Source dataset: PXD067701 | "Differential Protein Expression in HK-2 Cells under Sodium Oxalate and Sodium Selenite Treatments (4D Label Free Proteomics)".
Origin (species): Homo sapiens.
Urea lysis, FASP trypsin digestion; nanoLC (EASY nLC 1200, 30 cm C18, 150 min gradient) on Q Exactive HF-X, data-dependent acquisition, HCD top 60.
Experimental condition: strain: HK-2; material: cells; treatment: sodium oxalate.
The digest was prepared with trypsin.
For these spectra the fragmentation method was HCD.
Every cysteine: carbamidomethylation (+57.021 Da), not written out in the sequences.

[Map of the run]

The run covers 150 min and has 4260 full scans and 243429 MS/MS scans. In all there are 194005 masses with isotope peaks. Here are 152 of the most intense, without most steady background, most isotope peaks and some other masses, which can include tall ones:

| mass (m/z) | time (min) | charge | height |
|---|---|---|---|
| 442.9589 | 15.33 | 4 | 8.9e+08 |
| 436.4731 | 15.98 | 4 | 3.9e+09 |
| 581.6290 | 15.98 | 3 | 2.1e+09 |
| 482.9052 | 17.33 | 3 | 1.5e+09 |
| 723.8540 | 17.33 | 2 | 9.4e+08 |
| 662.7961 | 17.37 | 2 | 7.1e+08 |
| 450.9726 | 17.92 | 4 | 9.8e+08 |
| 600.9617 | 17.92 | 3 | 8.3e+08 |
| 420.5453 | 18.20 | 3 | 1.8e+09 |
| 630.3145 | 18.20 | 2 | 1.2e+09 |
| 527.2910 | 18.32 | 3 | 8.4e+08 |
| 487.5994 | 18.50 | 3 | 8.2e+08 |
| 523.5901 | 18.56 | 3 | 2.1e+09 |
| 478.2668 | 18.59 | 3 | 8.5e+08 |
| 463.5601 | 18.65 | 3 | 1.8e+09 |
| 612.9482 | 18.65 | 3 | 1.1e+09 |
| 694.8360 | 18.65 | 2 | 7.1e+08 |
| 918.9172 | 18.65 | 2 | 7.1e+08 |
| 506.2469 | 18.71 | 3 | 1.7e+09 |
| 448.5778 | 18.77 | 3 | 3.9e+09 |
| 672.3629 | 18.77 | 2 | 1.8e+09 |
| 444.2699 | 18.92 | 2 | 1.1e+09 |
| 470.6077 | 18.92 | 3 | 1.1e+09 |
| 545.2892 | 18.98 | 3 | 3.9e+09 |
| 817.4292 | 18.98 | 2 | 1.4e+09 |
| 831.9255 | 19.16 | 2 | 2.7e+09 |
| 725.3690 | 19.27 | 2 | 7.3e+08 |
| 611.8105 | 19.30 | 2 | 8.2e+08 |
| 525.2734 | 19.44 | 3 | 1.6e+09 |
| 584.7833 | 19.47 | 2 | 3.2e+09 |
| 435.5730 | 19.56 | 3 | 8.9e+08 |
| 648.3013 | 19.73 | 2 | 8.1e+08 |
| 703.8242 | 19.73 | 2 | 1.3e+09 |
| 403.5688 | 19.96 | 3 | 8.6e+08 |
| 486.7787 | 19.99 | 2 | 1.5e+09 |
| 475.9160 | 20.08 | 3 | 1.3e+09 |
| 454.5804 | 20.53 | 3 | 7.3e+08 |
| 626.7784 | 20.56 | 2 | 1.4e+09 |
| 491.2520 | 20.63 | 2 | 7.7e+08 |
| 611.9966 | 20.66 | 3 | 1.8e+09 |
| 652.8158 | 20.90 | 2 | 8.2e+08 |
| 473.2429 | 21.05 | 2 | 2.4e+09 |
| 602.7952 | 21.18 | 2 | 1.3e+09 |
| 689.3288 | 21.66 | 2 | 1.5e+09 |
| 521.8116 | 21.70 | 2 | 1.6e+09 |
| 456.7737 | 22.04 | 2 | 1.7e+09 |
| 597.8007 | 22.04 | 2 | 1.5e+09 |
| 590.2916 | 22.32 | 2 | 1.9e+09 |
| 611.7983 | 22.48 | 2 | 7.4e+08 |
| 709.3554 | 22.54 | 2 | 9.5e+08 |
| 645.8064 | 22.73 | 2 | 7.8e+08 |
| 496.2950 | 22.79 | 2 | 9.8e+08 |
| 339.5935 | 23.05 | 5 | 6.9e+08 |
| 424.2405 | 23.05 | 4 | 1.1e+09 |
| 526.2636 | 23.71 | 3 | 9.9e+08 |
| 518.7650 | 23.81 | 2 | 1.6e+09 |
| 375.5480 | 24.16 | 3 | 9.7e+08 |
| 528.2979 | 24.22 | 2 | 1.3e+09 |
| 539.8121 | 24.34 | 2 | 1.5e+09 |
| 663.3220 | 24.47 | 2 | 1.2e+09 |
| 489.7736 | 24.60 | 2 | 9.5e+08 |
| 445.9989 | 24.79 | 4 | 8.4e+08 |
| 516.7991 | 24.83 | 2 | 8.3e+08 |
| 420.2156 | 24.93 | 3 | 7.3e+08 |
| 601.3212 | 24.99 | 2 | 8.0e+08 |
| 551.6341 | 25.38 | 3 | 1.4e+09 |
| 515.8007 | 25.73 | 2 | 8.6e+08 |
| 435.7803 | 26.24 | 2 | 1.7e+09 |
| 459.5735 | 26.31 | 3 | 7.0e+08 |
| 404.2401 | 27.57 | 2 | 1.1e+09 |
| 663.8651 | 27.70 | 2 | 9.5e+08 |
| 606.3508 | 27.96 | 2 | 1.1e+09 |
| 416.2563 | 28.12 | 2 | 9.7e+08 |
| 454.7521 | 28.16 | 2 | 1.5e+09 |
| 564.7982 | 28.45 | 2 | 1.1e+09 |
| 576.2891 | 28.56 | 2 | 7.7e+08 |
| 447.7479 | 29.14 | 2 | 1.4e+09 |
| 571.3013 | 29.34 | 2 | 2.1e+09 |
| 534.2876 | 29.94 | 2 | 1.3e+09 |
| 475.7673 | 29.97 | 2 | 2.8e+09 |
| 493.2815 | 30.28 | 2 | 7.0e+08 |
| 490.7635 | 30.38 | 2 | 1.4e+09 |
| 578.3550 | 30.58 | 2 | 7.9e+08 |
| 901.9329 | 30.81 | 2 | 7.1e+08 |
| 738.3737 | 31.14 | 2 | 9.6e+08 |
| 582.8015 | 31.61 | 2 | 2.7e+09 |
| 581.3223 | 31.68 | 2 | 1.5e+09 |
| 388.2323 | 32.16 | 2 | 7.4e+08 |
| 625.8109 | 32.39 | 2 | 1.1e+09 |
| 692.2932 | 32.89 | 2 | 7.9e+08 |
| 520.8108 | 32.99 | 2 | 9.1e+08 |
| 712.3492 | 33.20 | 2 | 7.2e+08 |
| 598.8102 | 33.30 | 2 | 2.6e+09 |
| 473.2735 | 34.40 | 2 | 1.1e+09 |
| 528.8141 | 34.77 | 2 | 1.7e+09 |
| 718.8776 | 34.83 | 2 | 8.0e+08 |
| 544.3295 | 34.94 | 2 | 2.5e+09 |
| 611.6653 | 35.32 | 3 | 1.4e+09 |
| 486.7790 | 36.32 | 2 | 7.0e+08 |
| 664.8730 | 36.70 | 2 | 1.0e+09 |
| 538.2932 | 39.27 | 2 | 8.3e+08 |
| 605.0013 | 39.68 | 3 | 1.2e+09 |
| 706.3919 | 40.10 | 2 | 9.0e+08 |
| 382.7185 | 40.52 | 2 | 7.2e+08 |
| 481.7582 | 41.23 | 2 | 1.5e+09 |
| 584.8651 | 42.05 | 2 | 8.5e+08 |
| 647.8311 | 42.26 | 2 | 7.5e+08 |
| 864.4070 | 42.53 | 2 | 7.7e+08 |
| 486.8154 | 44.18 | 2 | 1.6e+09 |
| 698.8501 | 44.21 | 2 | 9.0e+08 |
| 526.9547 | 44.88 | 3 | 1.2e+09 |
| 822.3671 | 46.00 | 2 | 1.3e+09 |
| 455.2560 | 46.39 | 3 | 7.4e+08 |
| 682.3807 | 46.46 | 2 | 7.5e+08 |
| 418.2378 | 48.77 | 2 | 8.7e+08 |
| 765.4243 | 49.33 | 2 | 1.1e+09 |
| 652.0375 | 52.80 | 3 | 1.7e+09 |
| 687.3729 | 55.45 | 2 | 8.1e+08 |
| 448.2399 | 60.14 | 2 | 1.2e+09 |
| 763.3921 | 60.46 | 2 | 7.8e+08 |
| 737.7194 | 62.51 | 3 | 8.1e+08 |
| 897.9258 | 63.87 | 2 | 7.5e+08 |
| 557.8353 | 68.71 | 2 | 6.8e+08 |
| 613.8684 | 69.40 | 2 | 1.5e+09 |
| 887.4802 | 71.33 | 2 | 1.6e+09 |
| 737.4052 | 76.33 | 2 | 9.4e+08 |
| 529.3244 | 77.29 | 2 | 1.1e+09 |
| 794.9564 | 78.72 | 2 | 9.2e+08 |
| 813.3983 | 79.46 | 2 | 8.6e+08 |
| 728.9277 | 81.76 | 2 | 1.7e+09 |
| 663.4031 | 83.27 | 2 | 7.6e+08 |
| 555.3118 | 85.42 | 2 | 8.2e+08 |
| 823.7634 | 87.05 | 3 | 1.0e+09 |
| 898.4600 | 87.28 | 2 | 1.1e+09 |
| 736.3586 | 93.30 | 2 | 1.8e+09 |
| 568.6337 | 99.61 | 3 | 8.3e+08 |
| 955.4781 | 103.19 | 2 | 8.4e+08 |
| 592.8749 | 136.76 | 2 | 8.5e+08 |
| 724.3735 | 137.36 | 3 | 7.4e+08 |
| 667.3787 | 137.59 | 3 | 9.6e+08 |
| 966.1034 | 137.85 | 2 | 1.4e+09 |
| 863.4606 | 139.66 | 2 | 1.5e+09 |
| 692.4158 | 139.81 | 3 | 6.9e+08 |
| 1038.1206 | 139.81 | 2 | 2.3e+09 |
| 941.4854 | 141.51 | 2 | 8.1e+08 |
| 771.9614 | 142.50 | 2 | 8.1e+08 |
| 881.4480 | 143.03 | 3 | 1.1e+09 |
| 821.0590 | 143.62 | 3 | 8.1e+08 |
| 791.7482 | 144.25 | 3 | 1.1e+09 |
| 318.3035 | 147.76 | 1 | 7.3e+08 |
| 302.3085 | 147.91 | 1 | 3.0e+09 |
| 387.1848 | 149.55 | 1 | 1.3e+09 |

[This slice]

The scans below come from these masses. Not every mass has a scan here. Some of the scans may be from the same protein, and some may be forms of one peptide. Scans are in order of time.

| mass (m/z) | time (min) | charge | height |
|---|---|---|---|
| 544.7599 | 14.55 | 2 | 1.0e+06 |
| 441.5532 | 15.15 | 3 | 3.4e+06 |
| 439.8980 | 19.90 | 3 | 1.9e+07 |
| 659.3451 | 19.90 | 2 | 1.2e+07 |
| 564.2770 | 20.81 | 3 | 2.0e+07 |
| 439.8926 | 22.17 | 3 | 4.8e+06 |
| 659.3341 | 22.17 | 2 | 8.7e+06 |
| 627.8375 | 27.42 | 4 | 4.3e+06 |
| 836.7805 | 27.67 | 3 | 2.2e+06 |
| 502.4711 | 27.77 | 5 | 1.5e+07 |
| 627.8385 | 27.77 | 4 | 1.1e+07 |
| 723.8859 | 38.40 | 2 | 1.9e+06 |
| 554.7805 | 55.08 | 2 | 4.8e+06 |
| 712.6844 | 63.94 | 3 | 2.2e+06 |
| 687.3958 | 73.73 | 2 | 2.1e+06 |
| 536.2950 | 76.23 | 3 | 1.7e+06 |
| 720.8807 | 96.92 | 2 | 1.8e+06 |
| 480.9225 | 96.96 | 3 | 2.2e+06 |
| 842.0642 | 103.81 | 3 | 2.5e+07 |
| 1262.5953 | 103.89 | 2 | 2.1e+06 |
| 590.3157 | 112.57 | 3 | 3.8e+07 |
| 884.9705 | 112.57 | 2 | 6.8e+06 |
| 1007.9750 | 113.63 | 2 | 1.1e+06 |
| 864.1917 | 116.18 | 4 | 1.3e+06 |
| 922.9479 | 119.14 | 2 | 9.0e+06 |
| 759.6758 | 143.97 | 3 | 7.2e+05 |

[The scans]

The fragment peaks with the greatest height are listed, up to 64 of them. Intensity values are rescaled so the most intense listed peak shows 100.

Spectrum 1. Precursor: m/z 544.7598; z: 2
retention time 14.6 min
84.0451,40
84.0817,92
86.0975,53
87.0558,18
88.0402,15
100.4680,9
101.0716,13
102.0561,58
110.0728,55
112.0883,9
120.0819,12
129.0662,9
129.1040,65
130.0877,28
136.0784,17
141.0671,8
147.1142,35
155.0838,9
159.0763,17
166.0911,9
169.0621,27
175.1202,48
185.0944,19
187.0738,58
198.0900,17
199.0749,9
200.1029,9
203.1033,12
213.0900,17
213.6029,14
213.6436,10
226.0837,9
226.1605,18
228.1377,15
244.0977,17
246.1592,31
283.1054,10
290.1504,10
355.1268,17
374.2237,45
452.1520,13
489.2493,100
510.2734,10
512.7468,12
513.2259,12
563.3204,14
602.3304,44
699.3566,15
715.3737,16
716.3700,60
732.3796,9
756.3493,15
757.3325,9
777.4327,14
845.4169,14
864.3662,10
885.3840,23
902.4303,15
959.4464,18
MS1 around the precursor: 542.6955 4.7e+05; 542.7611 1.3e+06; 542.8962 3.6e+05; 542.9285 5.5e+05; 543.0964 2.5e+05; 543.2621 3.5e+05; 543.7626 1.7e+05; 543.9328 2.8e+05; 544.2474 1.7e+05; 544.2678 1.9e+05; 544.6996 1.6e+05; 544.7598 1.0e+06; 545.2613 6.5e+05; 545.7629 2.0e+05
Peak identities:
mz,ion
489.2493,y4
716.3700,y6
187.0738,b2
102.0561,a1
86.0975,L/I immonium
175.1202,y1
374.2237,y3
602.3304,y5
84.0451,E-H2O immonium
246.1592,y2
169.0621,b2-H2O
87.0558,N immonium
959.4464,y9
244.0977,b3
159.0763,a2
355.1268,b4-H2O
902.4303,y8
88.0402,D immonium
228.1377,int(NL)
699.3566,y6-NH3
845.4169,y7
101.0716,Q immonium
226.0837,b3-H2O
112.0883,R-NH3 immonium
200.1029,int(QA)
Peptide call: EGGENLDQAR - near certain, 99%

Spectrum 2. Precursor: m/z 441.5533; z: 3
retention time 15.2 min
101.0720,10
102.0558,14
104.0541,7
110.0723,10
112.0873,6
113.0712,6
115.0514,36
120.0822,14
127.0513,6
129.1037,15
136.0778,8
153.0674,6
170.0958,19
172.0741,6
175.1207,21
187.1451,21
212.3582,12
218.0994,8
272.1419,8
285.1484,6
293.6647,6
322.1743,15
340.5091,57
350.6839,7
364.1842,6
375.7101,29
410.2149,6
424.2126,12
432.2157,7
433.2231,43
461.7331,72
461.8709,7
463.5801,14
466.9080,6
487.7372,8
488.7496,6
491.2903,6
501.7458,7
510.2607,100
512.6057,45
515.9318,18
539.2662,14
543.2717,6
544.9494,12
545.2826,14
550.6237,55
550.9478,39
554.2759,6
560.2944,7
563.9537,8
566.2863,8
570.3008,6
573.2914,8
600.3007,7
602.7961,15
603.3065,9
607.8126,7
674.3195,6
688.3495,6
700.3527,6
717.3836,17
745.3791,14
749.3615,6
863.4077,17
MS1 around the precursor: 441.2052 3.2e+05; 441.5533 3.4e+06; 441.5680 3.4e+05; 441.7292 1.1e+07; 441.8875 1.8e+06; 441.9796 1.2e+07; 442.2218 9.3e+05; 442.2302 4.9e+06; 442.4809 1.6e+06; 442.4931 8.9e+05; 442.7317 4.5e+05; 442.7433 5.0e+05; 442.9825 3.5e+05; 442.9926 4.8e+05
Peak identities:
mz,ion
115.0514,y1-H2O
863.4077,y7
120.0822,F immonium
102.0558,E immonium
603.3065,y5
136.0778,Y immonium
700.3527,y6
Peptide call: TNPFYPEVELN - toss-up, 50%

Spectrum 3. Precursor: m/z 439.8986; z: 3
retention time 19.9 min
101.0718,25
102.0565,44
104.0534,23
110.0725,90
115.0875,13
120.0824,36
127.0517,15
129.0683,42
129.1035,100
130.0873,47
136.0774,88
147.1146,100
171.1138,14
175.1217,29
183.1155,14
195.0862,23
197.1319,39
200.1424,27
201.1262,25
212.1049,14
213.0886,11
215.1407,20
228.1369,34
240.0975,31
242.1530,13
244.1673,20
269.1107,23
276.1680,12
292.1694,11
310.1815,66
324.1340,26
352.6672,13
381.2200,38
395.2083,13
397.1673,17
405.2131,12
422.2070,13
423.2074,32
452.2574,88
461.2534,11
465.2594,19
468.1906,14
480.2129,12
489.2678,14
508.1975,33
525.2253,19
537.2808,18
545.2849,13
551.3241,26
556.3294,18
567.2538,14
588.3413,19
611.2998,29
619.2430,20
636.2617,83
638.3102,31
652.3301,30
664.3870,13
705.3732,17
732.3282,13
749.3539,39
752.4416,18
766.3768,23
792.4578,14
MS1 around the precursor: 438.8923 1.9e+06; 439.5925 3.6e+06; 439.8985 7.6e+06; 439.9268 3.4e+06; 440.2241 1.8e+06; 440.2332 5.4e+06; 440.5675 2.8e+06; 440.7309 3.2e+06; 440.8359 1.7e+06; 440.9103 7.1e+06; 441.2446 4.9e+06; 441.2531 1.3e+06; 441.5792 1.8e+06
Peak identities:
mz,ion
129.1035,y1-H2O
147.1146,y1
110.0725,H immonium
452.2574,y4
136.0774,Y immonium
636.2617,b5-H2O
310.1815,y2
130.0873,y1-NH3
102.0565,a1
749.3539,b6-H2O
381.2200,y3
508.1975,b4-H2O
240.0975,b2-H2O
551.3241,y5
101.0718,Q immonium
104.0534,M immonium
269.1107,int(MH)
465.2594,y8++
792.4578,y7
171.1138,int(VA)
242.1530,int(QL)
276.1680,y5++
292.1694,y2-H2O
Peptide call: EQMHQLVAAYK - near certain, 99%

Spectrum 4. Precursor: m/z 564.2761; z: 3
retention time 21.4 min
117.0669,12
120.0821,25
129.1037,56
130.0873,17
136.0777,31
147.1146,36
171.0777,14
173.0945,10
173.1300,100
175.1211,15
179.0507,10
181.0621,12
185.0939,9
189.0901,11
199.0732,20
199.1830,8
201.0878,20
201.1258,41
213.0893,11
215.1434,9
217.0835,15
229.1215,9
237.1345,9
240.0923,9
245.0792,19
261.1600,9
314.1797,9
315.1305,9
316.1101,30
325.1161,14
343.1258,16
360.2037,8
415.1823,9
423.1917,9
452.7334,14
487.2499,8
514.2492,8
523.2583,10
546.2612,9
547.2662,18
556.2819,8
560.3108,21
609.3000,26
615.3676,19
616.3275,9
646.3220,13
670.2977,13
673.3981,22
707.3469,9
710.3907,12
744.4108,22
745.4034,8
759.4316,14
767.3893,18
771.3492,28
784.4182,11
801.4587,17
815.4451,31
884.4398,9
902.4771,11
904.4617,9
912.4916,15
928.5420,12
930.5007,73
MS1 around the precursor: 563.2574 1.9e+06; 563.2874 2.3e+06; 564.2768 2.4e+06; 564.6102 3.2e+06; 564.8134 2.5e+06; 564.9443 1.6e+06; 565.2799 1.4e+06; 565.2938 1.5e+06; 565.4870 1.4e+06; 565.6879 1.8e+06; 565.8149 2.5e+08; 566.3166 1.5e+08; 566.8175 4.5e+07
Peak identities:
mz,ion
316.1101,y2
609.3000,y11++
199.0732,b2-H2O
767.3893,y7
343.1258,b4-H2O
217.0835,b2
452.7334,y8++
189.0901,a2
179.0507,y1
904.4617,y8
415.1823,y3
514.2492,y4
Peptide call: ESGSLSPEHGPVVVHC - near certain, 99%

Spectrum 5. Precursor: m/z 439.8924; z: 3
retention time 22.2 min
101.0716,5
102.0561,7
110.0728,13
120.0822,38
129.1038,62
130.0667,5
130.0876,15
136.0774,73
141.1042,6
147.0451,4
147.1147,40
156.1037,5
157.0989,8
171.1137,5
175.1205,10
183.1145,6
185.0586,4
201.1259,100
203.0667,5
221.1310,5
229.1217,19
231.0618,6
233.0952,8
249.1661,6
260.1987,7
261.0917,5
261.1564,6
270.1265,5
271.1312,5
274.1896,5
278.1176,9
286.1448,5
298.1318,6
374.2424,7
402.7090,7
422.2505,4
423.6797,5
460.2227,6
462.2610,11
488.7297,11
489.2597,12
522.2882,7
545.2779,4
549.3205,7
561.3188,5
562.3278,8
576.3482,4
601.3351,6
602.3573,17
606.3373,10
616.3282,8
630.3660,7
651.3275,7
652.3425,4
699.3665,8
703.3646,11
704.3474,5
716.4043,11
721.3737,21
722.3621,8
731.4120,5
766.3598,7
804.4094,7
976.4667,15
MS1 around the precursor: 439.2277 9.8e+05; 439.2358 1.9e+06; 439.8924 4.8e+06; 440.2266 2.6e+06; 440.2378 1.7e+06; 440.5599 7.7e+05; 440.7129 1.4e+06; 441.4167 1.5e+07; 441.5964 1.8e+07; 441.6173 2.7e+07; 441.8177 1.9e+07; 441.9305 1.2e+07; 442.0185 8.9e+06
Peak identities:
mz,ion
201.1259,a2
129.1038,y1-H2O
147.1147,y1
120.0822,F immonium
229.1217,b2
130.0876,y1-NH3
976.4667,y9
110.0728,H immonium
703.3646,y6
488.7297,y9++
616.3282,y5
804.4094,y7
402.7090,y7++
460.2227,y8++
286.1448,int(IGD)
101.0716,Q immonium
422.2505,y3
545.2779,y10++
Peptide call: DIIGDTSGHFQK - near certain, 99%

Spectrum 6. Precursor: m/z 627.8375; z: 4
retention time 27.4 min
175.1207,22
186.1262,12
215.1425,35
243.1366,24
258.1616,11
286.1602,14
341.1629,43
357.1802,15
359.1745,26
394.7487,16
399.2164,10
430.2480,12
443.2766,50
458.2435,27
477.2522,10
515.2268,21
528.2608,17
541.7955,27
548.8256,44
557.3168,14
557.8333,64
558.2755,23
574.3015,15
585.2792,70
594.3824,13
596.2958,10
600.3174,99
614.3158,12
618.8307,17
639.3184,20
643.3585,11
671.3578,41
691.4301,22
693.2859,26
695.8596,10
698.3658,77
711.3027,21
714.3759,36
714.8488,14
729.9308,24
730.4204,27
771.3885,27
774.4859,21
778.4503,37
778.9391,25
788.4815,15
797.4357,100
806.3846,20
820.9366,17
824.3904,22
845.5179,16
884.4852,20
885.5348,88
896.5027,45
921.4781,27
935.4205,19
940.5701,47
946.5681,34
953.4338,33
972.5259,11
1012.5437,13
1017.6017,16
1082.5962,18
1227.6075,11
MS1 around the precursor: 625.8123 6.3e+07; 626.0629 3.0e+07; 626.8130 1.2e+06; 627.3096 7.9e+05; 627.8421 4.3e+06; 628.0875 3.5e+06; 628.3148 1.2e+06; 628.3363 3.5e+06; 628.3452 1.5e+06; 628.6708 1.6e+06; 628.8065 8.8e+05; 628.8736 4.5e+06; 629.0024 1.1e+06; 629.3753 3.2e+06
Peak identities:
mz,ion
885.5348,y8
443.2766,y8++
671.3578,int(PPPEHI)
778.4503,y14++
215.1425,a2
953.4338,b8
693.2859,b6-H2O
729.9308,y13++
243.1366,b2
558.2755,int(PPPEH)
824.3904,b7
691.4301,y6
711.3027,b6
806.3846,b7-H2O
935.4205,b8-H2O
394.7487,y7++
788.4815,y7
574.3015,int(PPEHI)
1012.5437,y18-H2O++
594.3824,y5
477.2522,int(PEHI)
Peptide call: ELSHEDLEPPPEHIPPPPRPPK - very likely, 90%

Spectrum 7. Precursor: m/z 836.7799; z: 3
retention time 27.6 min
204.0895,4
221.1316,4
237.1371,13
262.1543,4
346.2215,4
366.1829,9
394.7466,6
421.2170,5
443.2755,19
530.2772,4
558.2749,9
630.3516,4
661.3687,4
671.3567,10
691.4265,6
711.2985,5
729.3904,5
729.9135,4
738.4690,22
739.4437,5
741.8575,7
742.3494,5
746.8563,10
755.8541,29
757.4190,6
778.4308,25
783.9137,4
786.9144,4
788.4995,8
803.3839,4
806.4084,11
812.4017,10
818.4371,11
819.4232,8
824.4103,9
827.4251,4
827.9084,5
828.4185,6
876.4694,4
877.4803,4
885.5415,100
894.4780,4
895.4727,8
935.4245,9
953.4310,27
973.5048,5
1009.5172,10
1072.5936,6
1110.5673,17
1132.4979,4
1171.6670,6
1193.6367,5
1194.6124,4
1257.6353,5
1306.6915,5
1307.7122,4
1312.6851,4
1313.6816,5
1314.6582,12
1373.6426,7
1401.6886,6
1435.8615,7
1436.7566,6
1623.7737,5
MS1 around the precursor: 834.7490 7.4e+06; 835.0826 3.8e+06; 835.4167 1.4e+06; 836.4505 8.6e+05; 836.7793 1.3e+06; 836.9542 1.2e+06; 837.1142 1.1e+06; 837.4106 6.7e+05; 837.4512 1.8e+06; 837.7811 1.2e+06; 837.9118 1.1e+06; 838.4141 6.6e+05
The same neutral mass as scan 6, at another charge and at about the same time. Recurring here: that scan's b6, b8, y6, y7, y7++, y8, y8++ and y13++.
Peak identities:
mz,ion
885.5415,y8
755.8541,b13++
953.4310,b8
778.4308,y14++
443.2755,y8++
812.4017,b14++
746.8563,b13-H2O++
671.3567,int(PPPEHI)
558.2749,int(PPPEH)
935.4245,b8-H2O
788.4995,y7
1373.6426,b12
394.7466,y7++
691.4265,y6
711.2985,b6
1623.7737,b14
729.9135,y13++
346.2215,y6++
803.3839,b14-H2O++
Peptide call: ELSHEDLEPPPEHIPPPPRPPK - very likely, 90%

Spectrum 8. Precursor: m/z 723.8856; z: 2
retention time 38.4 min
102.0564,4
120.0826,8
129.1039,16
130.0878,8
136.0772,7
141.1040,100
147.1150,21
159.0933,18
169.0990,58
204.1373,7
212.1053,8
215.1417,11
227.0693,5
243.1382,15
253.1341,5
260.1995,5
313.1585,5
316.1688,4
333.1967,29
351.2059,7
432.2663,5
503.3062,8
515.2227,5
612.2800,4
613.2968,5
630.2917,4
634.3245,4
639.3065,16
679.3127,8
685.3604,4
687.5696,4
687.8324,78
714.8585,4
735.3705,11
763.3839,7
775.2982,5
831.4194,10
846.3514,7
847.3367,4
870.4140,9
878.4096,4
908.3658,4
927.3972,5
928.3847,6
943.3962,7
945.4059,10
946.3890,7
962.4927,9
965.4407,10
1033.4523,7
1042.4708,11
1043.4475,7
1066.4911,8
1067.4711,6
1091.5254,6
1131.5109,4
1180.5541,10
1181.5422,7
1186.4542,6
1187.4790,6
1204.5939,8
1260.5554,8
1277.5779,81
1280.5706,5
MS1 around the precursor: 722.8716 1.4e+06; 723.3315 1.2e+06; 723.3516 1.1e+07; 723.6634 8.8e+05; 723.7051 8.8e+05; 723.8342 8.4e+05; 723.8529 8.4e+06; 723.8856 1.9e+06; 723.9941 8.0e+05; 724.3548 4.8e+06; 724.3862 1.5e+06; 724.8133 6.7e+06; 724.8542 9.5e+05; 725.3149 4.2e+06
Peak identities:
mz,ion
243.1382,b2
215.1417,a2
735.3705,y6
831.4194,y7-NH3
962.4927,y8
1204.5939,y10
1091.5254,y9
634.3245,y5
102.0564,E immonium
714.8585,parent-H2O++
Peptide call: LELENLTTQETR - likely, 65%

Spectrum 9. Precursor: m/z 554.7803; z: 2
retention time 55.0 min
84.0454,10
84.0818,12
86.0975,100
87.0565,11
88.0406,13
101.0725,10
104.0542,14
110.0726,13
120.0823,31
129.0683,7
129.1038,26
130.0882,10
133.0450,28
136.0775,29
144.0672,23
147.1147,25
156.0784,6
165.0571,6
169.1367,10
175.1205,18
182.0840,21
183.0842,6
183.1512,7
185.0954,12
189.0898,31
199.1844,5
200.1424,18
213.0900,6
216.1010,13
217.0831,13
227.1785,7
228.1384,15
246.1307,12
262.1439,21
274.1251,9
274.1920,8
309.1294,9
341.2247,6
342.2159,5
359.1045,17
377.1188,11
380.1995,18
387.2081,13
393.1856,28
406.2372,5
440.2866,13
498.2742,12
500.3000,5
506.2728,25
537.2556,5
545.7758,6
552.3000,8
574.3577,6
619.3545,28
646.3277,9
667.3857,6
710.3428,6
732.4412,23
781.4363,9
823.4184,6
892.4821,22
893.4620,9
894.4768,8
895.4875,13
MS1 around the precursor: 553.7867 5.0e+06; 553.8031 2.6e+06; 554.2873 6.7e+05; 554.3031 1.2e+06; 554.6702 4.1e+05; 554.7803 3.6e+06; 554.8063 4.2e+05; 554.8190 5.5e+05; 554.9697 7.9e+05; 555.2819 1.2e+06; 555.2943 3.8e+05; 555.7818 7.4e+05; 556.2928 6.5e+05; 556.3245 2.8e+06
Peak identities:
mz,ion
86.0975,L/I immonium
189.0898,a2
393.1856,y3
133.0450,C(cam) immonium
619.3545,y5
129.1038,y1-H2O
506.2728,y4
147.1147,y1
732.4412,y6
892.4821,y7
262.1439,y2
359.1045,b3-H2O
104.0542,M immonium
387.2081,int(CLL)
217.0831,b2
88.0406,a1
84.0818,K-NH3 immonium
377.1188,b3
130.0882,y1-NH3
545.7758,parent-H2O++
500.3000,int(CLLL)
Peptide call: DTCLLLMDK - near certain, 99%

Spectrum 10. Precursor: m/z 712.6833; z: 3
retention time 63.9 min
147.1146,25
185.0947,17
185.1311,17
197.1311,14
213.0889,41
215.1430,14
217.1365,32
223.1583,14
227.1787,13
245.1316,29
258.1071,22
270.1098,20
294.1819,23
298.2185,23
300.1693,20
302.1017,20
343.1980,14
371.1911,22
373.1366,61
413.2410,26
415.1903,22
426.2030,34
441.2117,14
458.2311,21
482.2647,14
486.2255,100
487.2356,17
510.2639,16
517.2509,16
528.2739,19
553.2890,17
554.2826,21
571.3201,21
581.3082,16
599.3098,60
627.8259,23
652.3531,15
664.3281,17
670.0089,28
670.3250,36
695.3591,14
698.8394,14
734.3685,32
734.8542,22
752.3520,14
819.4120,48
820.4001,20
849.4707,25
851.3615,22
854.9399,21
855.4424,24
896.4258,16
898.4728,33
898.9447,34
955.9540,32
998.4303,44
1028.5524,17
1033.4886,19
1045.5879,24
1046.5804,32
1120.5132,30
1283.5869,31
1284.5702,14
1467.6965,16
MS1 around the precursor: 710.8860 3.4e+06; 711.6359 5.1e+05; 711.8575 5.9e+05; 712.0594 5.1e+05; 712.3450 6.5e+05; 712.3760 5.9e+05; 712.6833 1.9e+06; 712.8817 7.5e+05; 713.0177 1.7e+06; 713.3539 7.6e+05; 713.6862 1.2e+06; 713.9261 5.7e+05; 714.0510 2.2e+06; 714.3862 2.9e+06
Peak identities:
mz,ion
819.4120,y14++
955.9540,y17++
734.3685,y12++
1283.5869,y10
1120.5132,y9
147.1146,y1
855.4424,y15++ 13C
294.1819,y2
854.9399,y15++
1033.4886,y8
553.2890,y4
896.4258,y7
1467.6965,y12
517.2509,y8++
652.3531,y5
197.1311,y3++
698.8394,y11++
Peptide call: AGPDSAGIALYSHEDVCVFK - near certain, 99%

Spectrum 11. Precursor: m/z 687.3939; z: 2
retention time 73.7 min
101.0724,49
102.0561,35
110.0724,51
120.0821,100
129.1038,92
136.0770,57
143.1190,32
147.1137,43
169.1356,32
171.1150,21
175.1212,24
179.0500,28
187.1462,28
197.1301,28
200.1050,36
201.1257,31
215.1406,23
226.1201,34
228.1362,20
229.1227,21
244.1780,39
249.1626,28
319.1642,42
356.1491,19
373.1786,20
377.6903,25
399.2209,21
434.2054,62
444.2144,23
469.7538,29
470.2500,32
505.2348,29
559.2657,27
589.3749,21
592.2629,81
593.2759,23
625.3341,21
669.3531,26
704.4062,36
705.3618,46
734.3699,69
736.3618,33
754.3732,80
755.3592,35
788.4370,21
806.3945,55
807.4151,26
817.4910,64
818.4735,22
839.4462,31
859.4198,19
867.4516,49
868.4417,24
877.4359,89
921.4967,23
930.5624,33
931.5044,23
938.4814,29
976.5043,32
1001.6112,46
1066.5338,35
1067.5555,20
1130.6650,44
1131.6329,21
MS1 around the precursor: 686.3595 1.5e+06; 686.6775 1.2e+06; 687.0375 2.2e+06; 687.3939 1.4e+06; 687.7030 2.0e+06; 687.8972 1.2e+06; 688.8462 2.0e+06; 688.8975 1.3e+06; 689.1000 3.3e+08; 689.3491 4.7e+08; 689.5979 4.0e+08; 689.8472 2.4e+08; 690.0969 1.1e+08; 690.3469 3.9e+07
Peak identities:
mz,ion
817.4910,y7
1001.6112,y9
1130.6650,y10
704.4062,y6
102.0561,E immonium
226.1201,b2-H2O
930.5624,y8
175.1212,y1
444.2144,b4
589.3749,y5
373.1786,b3
356.1491,b3-NH3
Peptide call: DKEAILDIITSR - very likely, 90%

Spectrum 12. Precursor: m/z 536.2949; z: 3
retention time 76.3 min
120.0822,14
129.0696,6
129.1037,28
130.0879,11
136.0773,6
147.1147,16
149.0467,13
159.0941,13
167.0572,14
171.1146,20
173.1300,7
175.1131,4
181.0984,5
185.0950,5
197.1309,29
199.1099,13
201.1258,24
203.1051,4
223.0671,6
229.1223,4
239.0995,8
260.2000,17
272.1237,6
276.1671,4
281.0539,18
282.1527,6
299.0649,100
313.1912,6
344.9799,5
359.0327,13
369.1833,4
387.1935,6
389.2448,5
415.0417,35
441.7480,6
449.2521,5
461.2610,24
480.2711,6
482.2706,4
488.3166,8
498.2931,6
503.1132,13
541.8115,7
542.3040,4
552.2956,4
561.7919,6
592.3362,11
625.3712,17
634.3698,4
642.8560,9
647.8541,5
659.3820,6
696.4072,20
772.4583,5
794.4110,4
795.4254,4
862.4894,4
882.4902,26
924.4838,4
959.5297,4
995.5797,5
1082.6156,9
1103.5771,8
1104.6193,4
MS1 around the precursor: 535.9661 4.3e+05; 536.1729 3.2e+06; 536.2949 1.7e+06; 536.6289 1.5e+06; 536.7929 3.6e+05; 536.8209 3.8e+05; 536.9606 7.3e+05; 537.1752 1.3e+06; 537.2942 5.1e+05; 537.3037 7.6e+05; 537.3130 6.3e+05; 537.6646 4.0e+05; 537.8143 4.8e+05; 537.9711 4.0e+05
Peak identities: no ion series assigned
Peptide call: not identified

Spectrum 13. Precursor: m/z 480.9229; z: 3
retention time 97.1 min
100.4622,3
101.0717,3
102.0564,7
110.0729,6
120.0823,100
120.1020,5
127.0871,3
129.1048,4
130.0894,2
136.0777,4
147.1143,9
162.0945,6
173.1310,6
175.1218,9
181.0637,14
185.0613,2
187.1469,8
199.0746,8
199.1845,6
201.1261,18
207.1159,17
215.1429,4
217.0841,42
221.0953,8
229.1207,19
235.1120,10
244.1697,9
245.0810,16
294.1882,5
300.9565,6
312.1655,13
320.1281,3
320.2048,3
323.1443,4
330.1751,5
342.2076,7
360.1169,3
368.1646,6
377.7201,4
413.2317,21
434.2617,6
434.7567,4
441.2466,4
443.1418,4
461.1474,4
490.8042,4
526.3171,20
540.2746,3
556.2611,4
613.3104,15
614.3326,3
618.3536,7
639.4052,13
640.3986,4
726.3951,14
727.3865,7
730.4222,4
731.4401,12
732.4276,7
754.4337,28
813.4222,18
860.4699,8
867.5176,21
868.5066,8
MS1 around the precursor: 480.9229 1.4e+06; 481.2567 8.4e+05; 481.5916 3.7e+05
Peak identities:
mz,ion
217.0841,a2
754.4337,y6
413.2317,y3
867.5176,y7
526.3171,y4
207.1159,y3++
245.0810,b2
639.4052,y5
175.1218,y1
342.2076,int(IID)
102.0564,E immonium
110.0729,H immonium
434.2617,y7++
443.1418,b4-H2O
377.7201,y6++
490.8042,y8++
320.2048,y5++
Peptide call: DEDTIIDIITHR - near certain, 99%

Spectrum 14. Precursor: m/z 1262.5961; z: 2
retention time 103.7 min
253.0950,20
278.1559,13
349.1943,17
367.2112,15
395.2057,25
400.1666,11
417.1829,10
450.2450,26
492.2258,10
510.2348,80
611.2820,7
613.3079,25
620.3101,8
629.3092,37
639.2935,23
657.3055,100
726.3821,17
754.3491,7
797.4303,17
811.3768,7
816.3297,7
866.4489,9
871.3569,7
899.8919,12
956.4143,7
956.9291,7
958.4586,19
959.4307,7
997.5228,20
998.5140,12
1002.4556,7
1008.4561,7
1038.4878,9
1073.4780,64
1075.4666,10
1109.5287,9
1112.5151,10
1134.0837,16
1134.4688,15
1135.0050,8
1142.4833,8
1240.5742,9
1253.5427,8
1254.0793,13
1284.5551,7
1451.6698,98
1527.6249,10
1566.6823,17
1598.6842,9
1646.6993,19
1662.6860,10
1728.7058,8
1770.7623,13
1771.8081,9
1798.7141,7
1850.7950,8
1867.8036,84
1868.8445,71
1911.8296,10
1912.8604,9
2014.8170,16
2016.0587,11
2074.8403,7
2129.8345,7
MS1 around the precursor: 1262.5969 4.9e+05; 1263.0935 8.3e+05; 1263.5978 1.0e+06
Peak identities:
mz,ion
657.3055,b6
1451.6698,y13
510.2348,b5
1073.4780,b10
629.3092,a6
450.2450,y4
613.3079,y5
395.2057,b4
639.2935,b6-H2O
253.0950,int(HD)
958.4586,b9
797.4303,y7
1566.6823,y14
349.1943,y3
726.3821,y6
367.2112,a4
1254.0793,parent-NH3++
278.1559,y2
899.8919,b17++
400.1666,int(HDF)
1911.8296,b18
1527.6249,b14
492.2258,b5-H2O
1112.5151,y10
1240.5742,y11
1598.6842,b15
1850.7950,y17-NH3
811.3768,b8
956.4143,b18++
1284.5551,b12
754.3491,b7
Peptide call: GSIHDFPGFDPNQDAEALYTAMK - near certain, 99%

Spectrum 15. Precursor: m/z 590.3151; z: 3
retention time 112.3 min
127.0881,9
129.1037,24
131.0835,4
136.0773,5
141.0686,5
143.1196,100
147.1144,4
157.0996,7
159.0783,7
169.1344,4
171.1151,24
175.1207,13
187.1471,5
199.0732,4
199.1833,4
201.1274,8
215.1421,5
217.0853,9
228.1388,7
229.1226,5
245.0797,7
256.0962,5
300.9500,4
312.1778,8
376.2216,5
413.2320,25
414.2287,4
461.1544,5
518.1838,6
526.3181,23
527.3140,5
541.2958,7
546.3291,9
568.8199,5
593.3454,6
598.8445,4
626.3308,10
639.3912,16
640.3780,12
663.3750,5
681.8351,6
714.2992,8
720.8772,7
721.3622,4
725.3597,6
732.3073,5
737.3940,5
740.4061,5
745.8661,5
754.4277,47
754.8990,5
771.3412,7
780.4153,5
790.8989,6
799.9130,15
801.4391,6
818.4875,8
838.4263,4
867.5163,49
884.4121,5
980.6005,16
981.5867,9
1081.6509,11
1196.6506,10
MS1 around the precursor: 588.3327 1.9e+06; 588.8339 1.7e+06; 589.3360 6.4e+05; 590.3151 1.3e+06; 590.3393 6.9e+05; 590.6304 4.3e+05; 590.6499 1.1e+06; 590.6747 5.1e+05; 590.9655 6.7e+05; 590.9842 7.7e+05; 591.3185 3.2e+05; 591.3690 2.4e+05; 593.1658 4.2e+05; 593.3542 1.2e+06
Relative to scan 13, this peptide measures about 328.18 Da heavier. The peaks in common include that scan's y1, y3, y4, y5, y6 and y7.
Peak identities:
mz,ion
143.1196,a2
867.5163,y7
754.4277,y6
413.2320,y3
171.1151,b2
526.3181,y4
980.6005,y8
639.3912,y5
799.9130,y14++
175.1207,y1
1081.6509,y9
217.0853,int(TD)
312.1778,y2
201.1274,int(ID-CO)
159.0783,int(GT)
720.8772,y12++
228.1388,b3
245.0797,int(DE)
790.8989,y14-H2O++
215.1421,int(TI)
229.1226,int(ID)
187.1471,int(TI-CO)
737.3940,y6-NH3
461.1544,int(TDED)
663.3750,y11++
141.0686,int(GT-H2O)
884.4121,b9-H2O
131.0835,int(GT-CO)
598.8445,y10++
199.0732,int(TD-H2O)
Peptide call: GLGTDEDTIIDIITHR - near certain, 99%

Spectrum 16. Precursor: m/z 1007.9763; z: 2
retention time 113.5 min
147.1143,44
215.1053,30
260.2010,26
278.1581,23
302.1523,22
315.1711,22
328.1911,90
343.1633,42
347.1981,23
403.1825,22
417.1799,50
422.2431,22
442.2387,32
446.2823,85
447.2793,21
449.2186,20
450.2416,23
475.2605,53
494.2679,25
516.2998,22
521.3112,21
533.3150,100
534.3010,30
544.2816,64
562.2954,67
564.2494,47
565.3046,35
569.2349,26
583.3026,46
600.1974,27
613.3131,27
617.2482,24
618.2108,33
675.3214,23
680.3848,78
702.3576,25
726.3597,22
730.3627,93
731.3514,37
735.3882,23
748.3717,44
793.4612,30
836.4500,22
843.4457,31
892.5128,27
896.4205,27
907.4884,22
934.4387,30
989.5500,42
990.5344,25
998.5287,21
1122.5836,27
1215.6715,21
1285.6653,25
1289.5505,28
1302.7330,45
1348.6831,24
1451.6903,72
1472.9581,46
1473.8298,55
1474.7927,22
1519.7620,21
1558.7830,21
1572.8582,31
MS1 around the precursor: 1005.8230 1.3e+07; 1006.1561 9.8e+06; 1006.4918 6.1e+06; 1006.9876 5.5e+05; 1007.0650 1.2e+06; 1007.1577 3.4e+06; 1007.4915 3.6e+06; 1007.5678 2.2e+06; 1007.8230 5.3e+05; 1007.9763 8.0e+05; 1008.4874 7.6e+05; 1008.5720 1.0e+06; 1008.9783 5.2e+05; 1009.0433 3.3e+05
Relative to scan 14, this peptide measures about 509.24 Da lighter. Recurring here: scan 14's y2, y4, y5 and y13. Shifted by that mass: scan 14's b9 to 449.2186 (b4 here), b10 to 564.2494 (b5 here).
Peak identities:
mz,ion
1451.6903,y13
564.2494,b5
147.1143,y1
934.4387,y17++
1289.5505,b12
613.3131,y5
450.2416,y4
278.1581,y2
302.1523,b3
726.3597,y13++
449.2186,b4
Peptide call: FPGFDPNQDAEALYTAMK - near certain, 99%

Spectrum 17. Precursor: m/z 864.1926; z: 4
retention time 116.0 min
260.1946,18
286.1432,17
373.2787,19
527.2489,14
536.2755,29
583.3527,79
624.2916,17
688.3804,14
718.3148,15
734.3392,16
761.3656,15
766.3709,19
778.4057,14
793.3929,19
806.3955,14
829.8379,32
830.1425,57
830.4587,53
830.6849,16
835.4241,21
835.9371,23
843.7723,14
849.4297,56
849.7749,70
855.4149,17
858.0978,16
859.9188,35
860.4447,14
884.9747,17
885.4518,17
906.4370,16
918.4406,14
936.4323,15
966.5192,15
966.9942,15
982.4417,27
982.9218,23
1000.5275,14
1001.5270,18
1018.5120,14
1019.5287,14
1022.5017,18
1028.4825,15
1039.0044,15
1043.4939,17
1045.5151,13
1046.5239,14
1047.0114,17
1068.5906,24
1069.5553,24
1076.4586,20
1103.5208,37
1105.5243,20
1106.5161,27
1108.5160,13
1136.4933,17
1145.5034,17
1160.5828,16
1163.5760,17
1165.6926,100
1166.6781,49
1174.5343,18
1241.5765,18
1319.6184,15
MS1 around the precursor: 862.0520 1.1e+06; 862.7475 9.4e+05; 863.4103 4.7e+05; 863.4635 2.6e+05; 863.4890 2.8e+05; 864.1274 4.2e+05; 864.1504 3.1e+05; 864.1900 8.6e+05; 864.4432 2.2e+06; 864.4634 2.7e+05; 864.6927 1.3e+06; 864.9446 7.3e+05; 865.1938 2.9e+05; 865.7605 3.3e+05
Peak identities: no ion series assigned
Peptide call: none found

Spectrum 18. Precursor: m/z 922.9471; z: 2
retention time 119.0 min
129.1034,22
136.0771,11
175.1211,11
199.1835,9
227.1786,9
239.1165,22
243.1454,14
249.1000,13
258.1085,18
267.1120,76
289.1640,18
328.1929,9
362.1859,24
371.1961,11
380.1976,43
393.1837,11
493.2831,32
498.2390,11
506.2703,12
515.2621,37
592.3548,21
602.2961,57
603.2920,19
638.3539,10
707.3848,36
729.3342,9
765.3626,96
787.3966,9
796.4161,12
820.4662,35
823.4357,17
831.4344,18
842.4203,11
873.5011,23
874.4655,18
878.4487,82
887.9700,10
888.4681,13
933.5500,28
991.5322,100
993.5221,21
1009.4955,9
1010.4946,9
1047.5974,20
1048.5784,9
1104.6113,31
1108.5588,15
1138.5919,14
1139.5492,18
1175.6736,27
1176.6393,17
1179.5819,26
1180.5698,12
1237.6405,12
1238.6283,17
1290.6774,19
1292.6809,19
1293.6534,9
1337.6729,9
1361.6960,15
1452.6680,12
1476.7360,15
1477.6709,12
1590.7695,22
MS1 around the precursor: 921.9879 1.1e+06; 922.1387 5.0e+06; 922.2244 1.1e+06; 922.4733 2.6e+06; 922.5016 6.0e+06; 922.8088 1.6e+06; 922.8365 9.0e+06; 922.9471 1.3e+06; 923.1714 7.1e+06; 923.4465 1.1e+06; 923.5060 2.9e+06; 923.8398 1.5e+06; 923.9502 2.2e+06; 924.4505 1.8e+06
Peak identities:
mz,ion
1179.5819,y10
129.1034,y1-H2O
993.5221,y8
1292.6809,y11
874.4655,y7-H2O
1108.5588,y9
506.2703,y4
1452.6680,b13
393.1837,b4
Peptide call: SGTFCLADTCLLLMDK - very likely, 90%

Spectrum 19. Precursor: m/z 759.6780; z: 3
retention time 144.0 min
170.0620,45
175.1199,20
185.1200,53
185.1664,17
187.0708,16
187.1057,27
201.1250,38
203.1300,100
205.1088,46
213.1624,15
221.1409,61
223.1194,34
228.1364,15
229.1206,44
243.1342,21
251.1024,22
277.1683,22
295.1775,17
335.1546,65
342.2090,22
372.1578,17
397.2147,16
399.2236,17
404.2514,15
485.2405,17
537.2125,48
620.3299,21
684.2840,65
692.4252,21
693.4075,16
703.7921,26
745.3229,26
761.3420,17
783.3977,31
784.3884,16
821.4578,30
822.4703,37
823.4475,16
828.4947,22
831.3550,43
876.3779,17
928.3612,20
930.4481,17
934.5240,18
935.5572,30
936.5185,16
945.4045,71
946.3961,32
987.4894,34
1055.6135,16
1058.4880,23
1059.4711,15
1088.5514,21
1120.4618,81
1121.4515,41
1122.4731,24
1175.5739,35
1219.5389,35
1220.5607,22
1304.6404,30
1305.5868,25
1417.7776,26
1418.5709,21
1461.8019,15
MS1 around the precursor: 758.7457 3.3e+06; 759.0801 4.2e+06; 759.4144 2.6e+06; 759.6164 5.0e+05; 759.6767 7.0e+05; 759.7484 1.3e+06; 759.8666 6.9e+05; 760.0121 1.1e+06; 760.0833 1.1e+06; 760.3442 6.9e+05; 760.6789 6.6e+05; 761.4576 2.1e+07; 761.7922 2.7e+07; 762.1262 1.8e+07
Peak identities:
mz,ion
1120.4618,b9
945.4045,y7
684.2840,y5
335.1546,y2
537.2125,y4
831.3550,y6
1219.5389,b10
745.3229,b6
1058.4880,y8
928.3612,y7-NH3
175.1199,y1
876.3779,b7
Peptide call: LPWSCTMEDVLNFFSDCR - near certain, 99%

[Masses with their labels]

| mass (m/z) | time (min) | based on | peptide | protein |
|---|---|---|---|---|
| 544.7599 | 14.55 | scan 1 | EGGENLDQAR | ANXA6 |
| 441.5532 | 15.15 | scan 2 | TNPFYPEVELN (only a guess) | MMP1, if the peptide is right |
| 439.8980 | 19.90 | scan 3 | EQMHQLVAAYK | ANXA6 |
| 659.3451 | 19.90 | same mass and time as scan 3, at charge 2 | EQMHQLVAAYK | ANXA6 |
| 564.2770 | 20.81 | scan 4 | ESGSLSPEHGPVVVHC | PTPN1 |
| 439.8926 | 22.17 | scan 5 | DIIGDTSGHFQK | ANXA6 |
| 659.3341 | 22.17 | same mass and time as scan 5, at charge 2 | DIIGDTSGHFQK | ANXA6 |
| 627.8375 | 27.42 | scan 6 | ELSHEDLEPPPEHIPPPPRPPK | PTPN1 |
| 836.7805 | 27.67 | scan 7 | ELSHEDLEPPPEHIPPPPRPPK | PTPN1 |
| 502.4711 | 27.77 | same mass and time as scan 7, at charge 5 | ELSHEDLEPPPEHIPPPPRPPK | PTPN1 |
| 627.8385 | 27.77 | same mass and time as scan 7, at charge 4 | ELSHEDLEPPPEHIPPPPRPPK | PTPN1 |
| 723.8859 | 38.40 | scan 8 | LELENLTTQETR (uncertain) | PTPN1, if the peptide is right |
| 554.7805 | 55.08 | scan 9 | DTCLLLMDK | PTPN1 |
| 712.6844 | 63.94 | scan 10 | AGPDSAGIALYSHEDVCVFK | CARM1 |
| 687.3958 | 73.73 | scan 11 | DKEAILDIITSR | ANXA6 |
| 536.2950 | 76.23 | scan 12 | unknown | - |
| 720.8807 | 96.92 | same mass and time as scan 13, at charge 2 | DEDTIIDIITHR | ANXA6 |
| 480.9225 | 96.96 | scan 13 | DEDTIIDIITHR | ANXA6 |
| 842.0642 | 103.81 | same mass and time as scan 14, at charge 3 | GSIHDFPGFDPNQDAEALYTAMK | ANXA6 |
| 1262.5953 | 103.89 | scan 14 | GSIHDFPGFDPNQDAEALYTAMK | ANXA6 |
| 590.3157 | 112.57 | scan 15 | GLGTDEDTIIDIITHR | ANXA6 |
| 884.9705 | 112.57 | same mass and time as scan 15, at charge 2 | GLGTDEDTIIDIITHR | ANXA6 |
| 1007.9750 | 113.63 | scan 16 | FPGFDPNQDAEALYTAMK | ANXA6 |
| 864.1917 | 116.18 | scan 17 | unknown | - |
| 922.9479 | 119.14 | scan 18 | SGTFCLADTCLLLMDK | PTPN1 |
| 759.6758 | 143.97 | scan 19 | LPWSCTMEDVLNFFSDCR | GRSF1 |

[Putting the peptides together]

- Scans 1, 3, 5, 11, 13, 14, 15 and 16: 8 peptides of Annexin A6 (ANXA6, P08133). These scans cover residues 12-34, 39-50, 125-135, 145-156, 378-393 and 511-520 of its 673 residues.
- Scans 4, 6, 7, 9 and 18: 4 peptides of Tyrosine-protein phosphatase non-receptor type 1 (PTPN1, P18031). These scans cover residues 200-215, 222-237 and 293-314 of its 435 residues. Scan 8 may belong here too.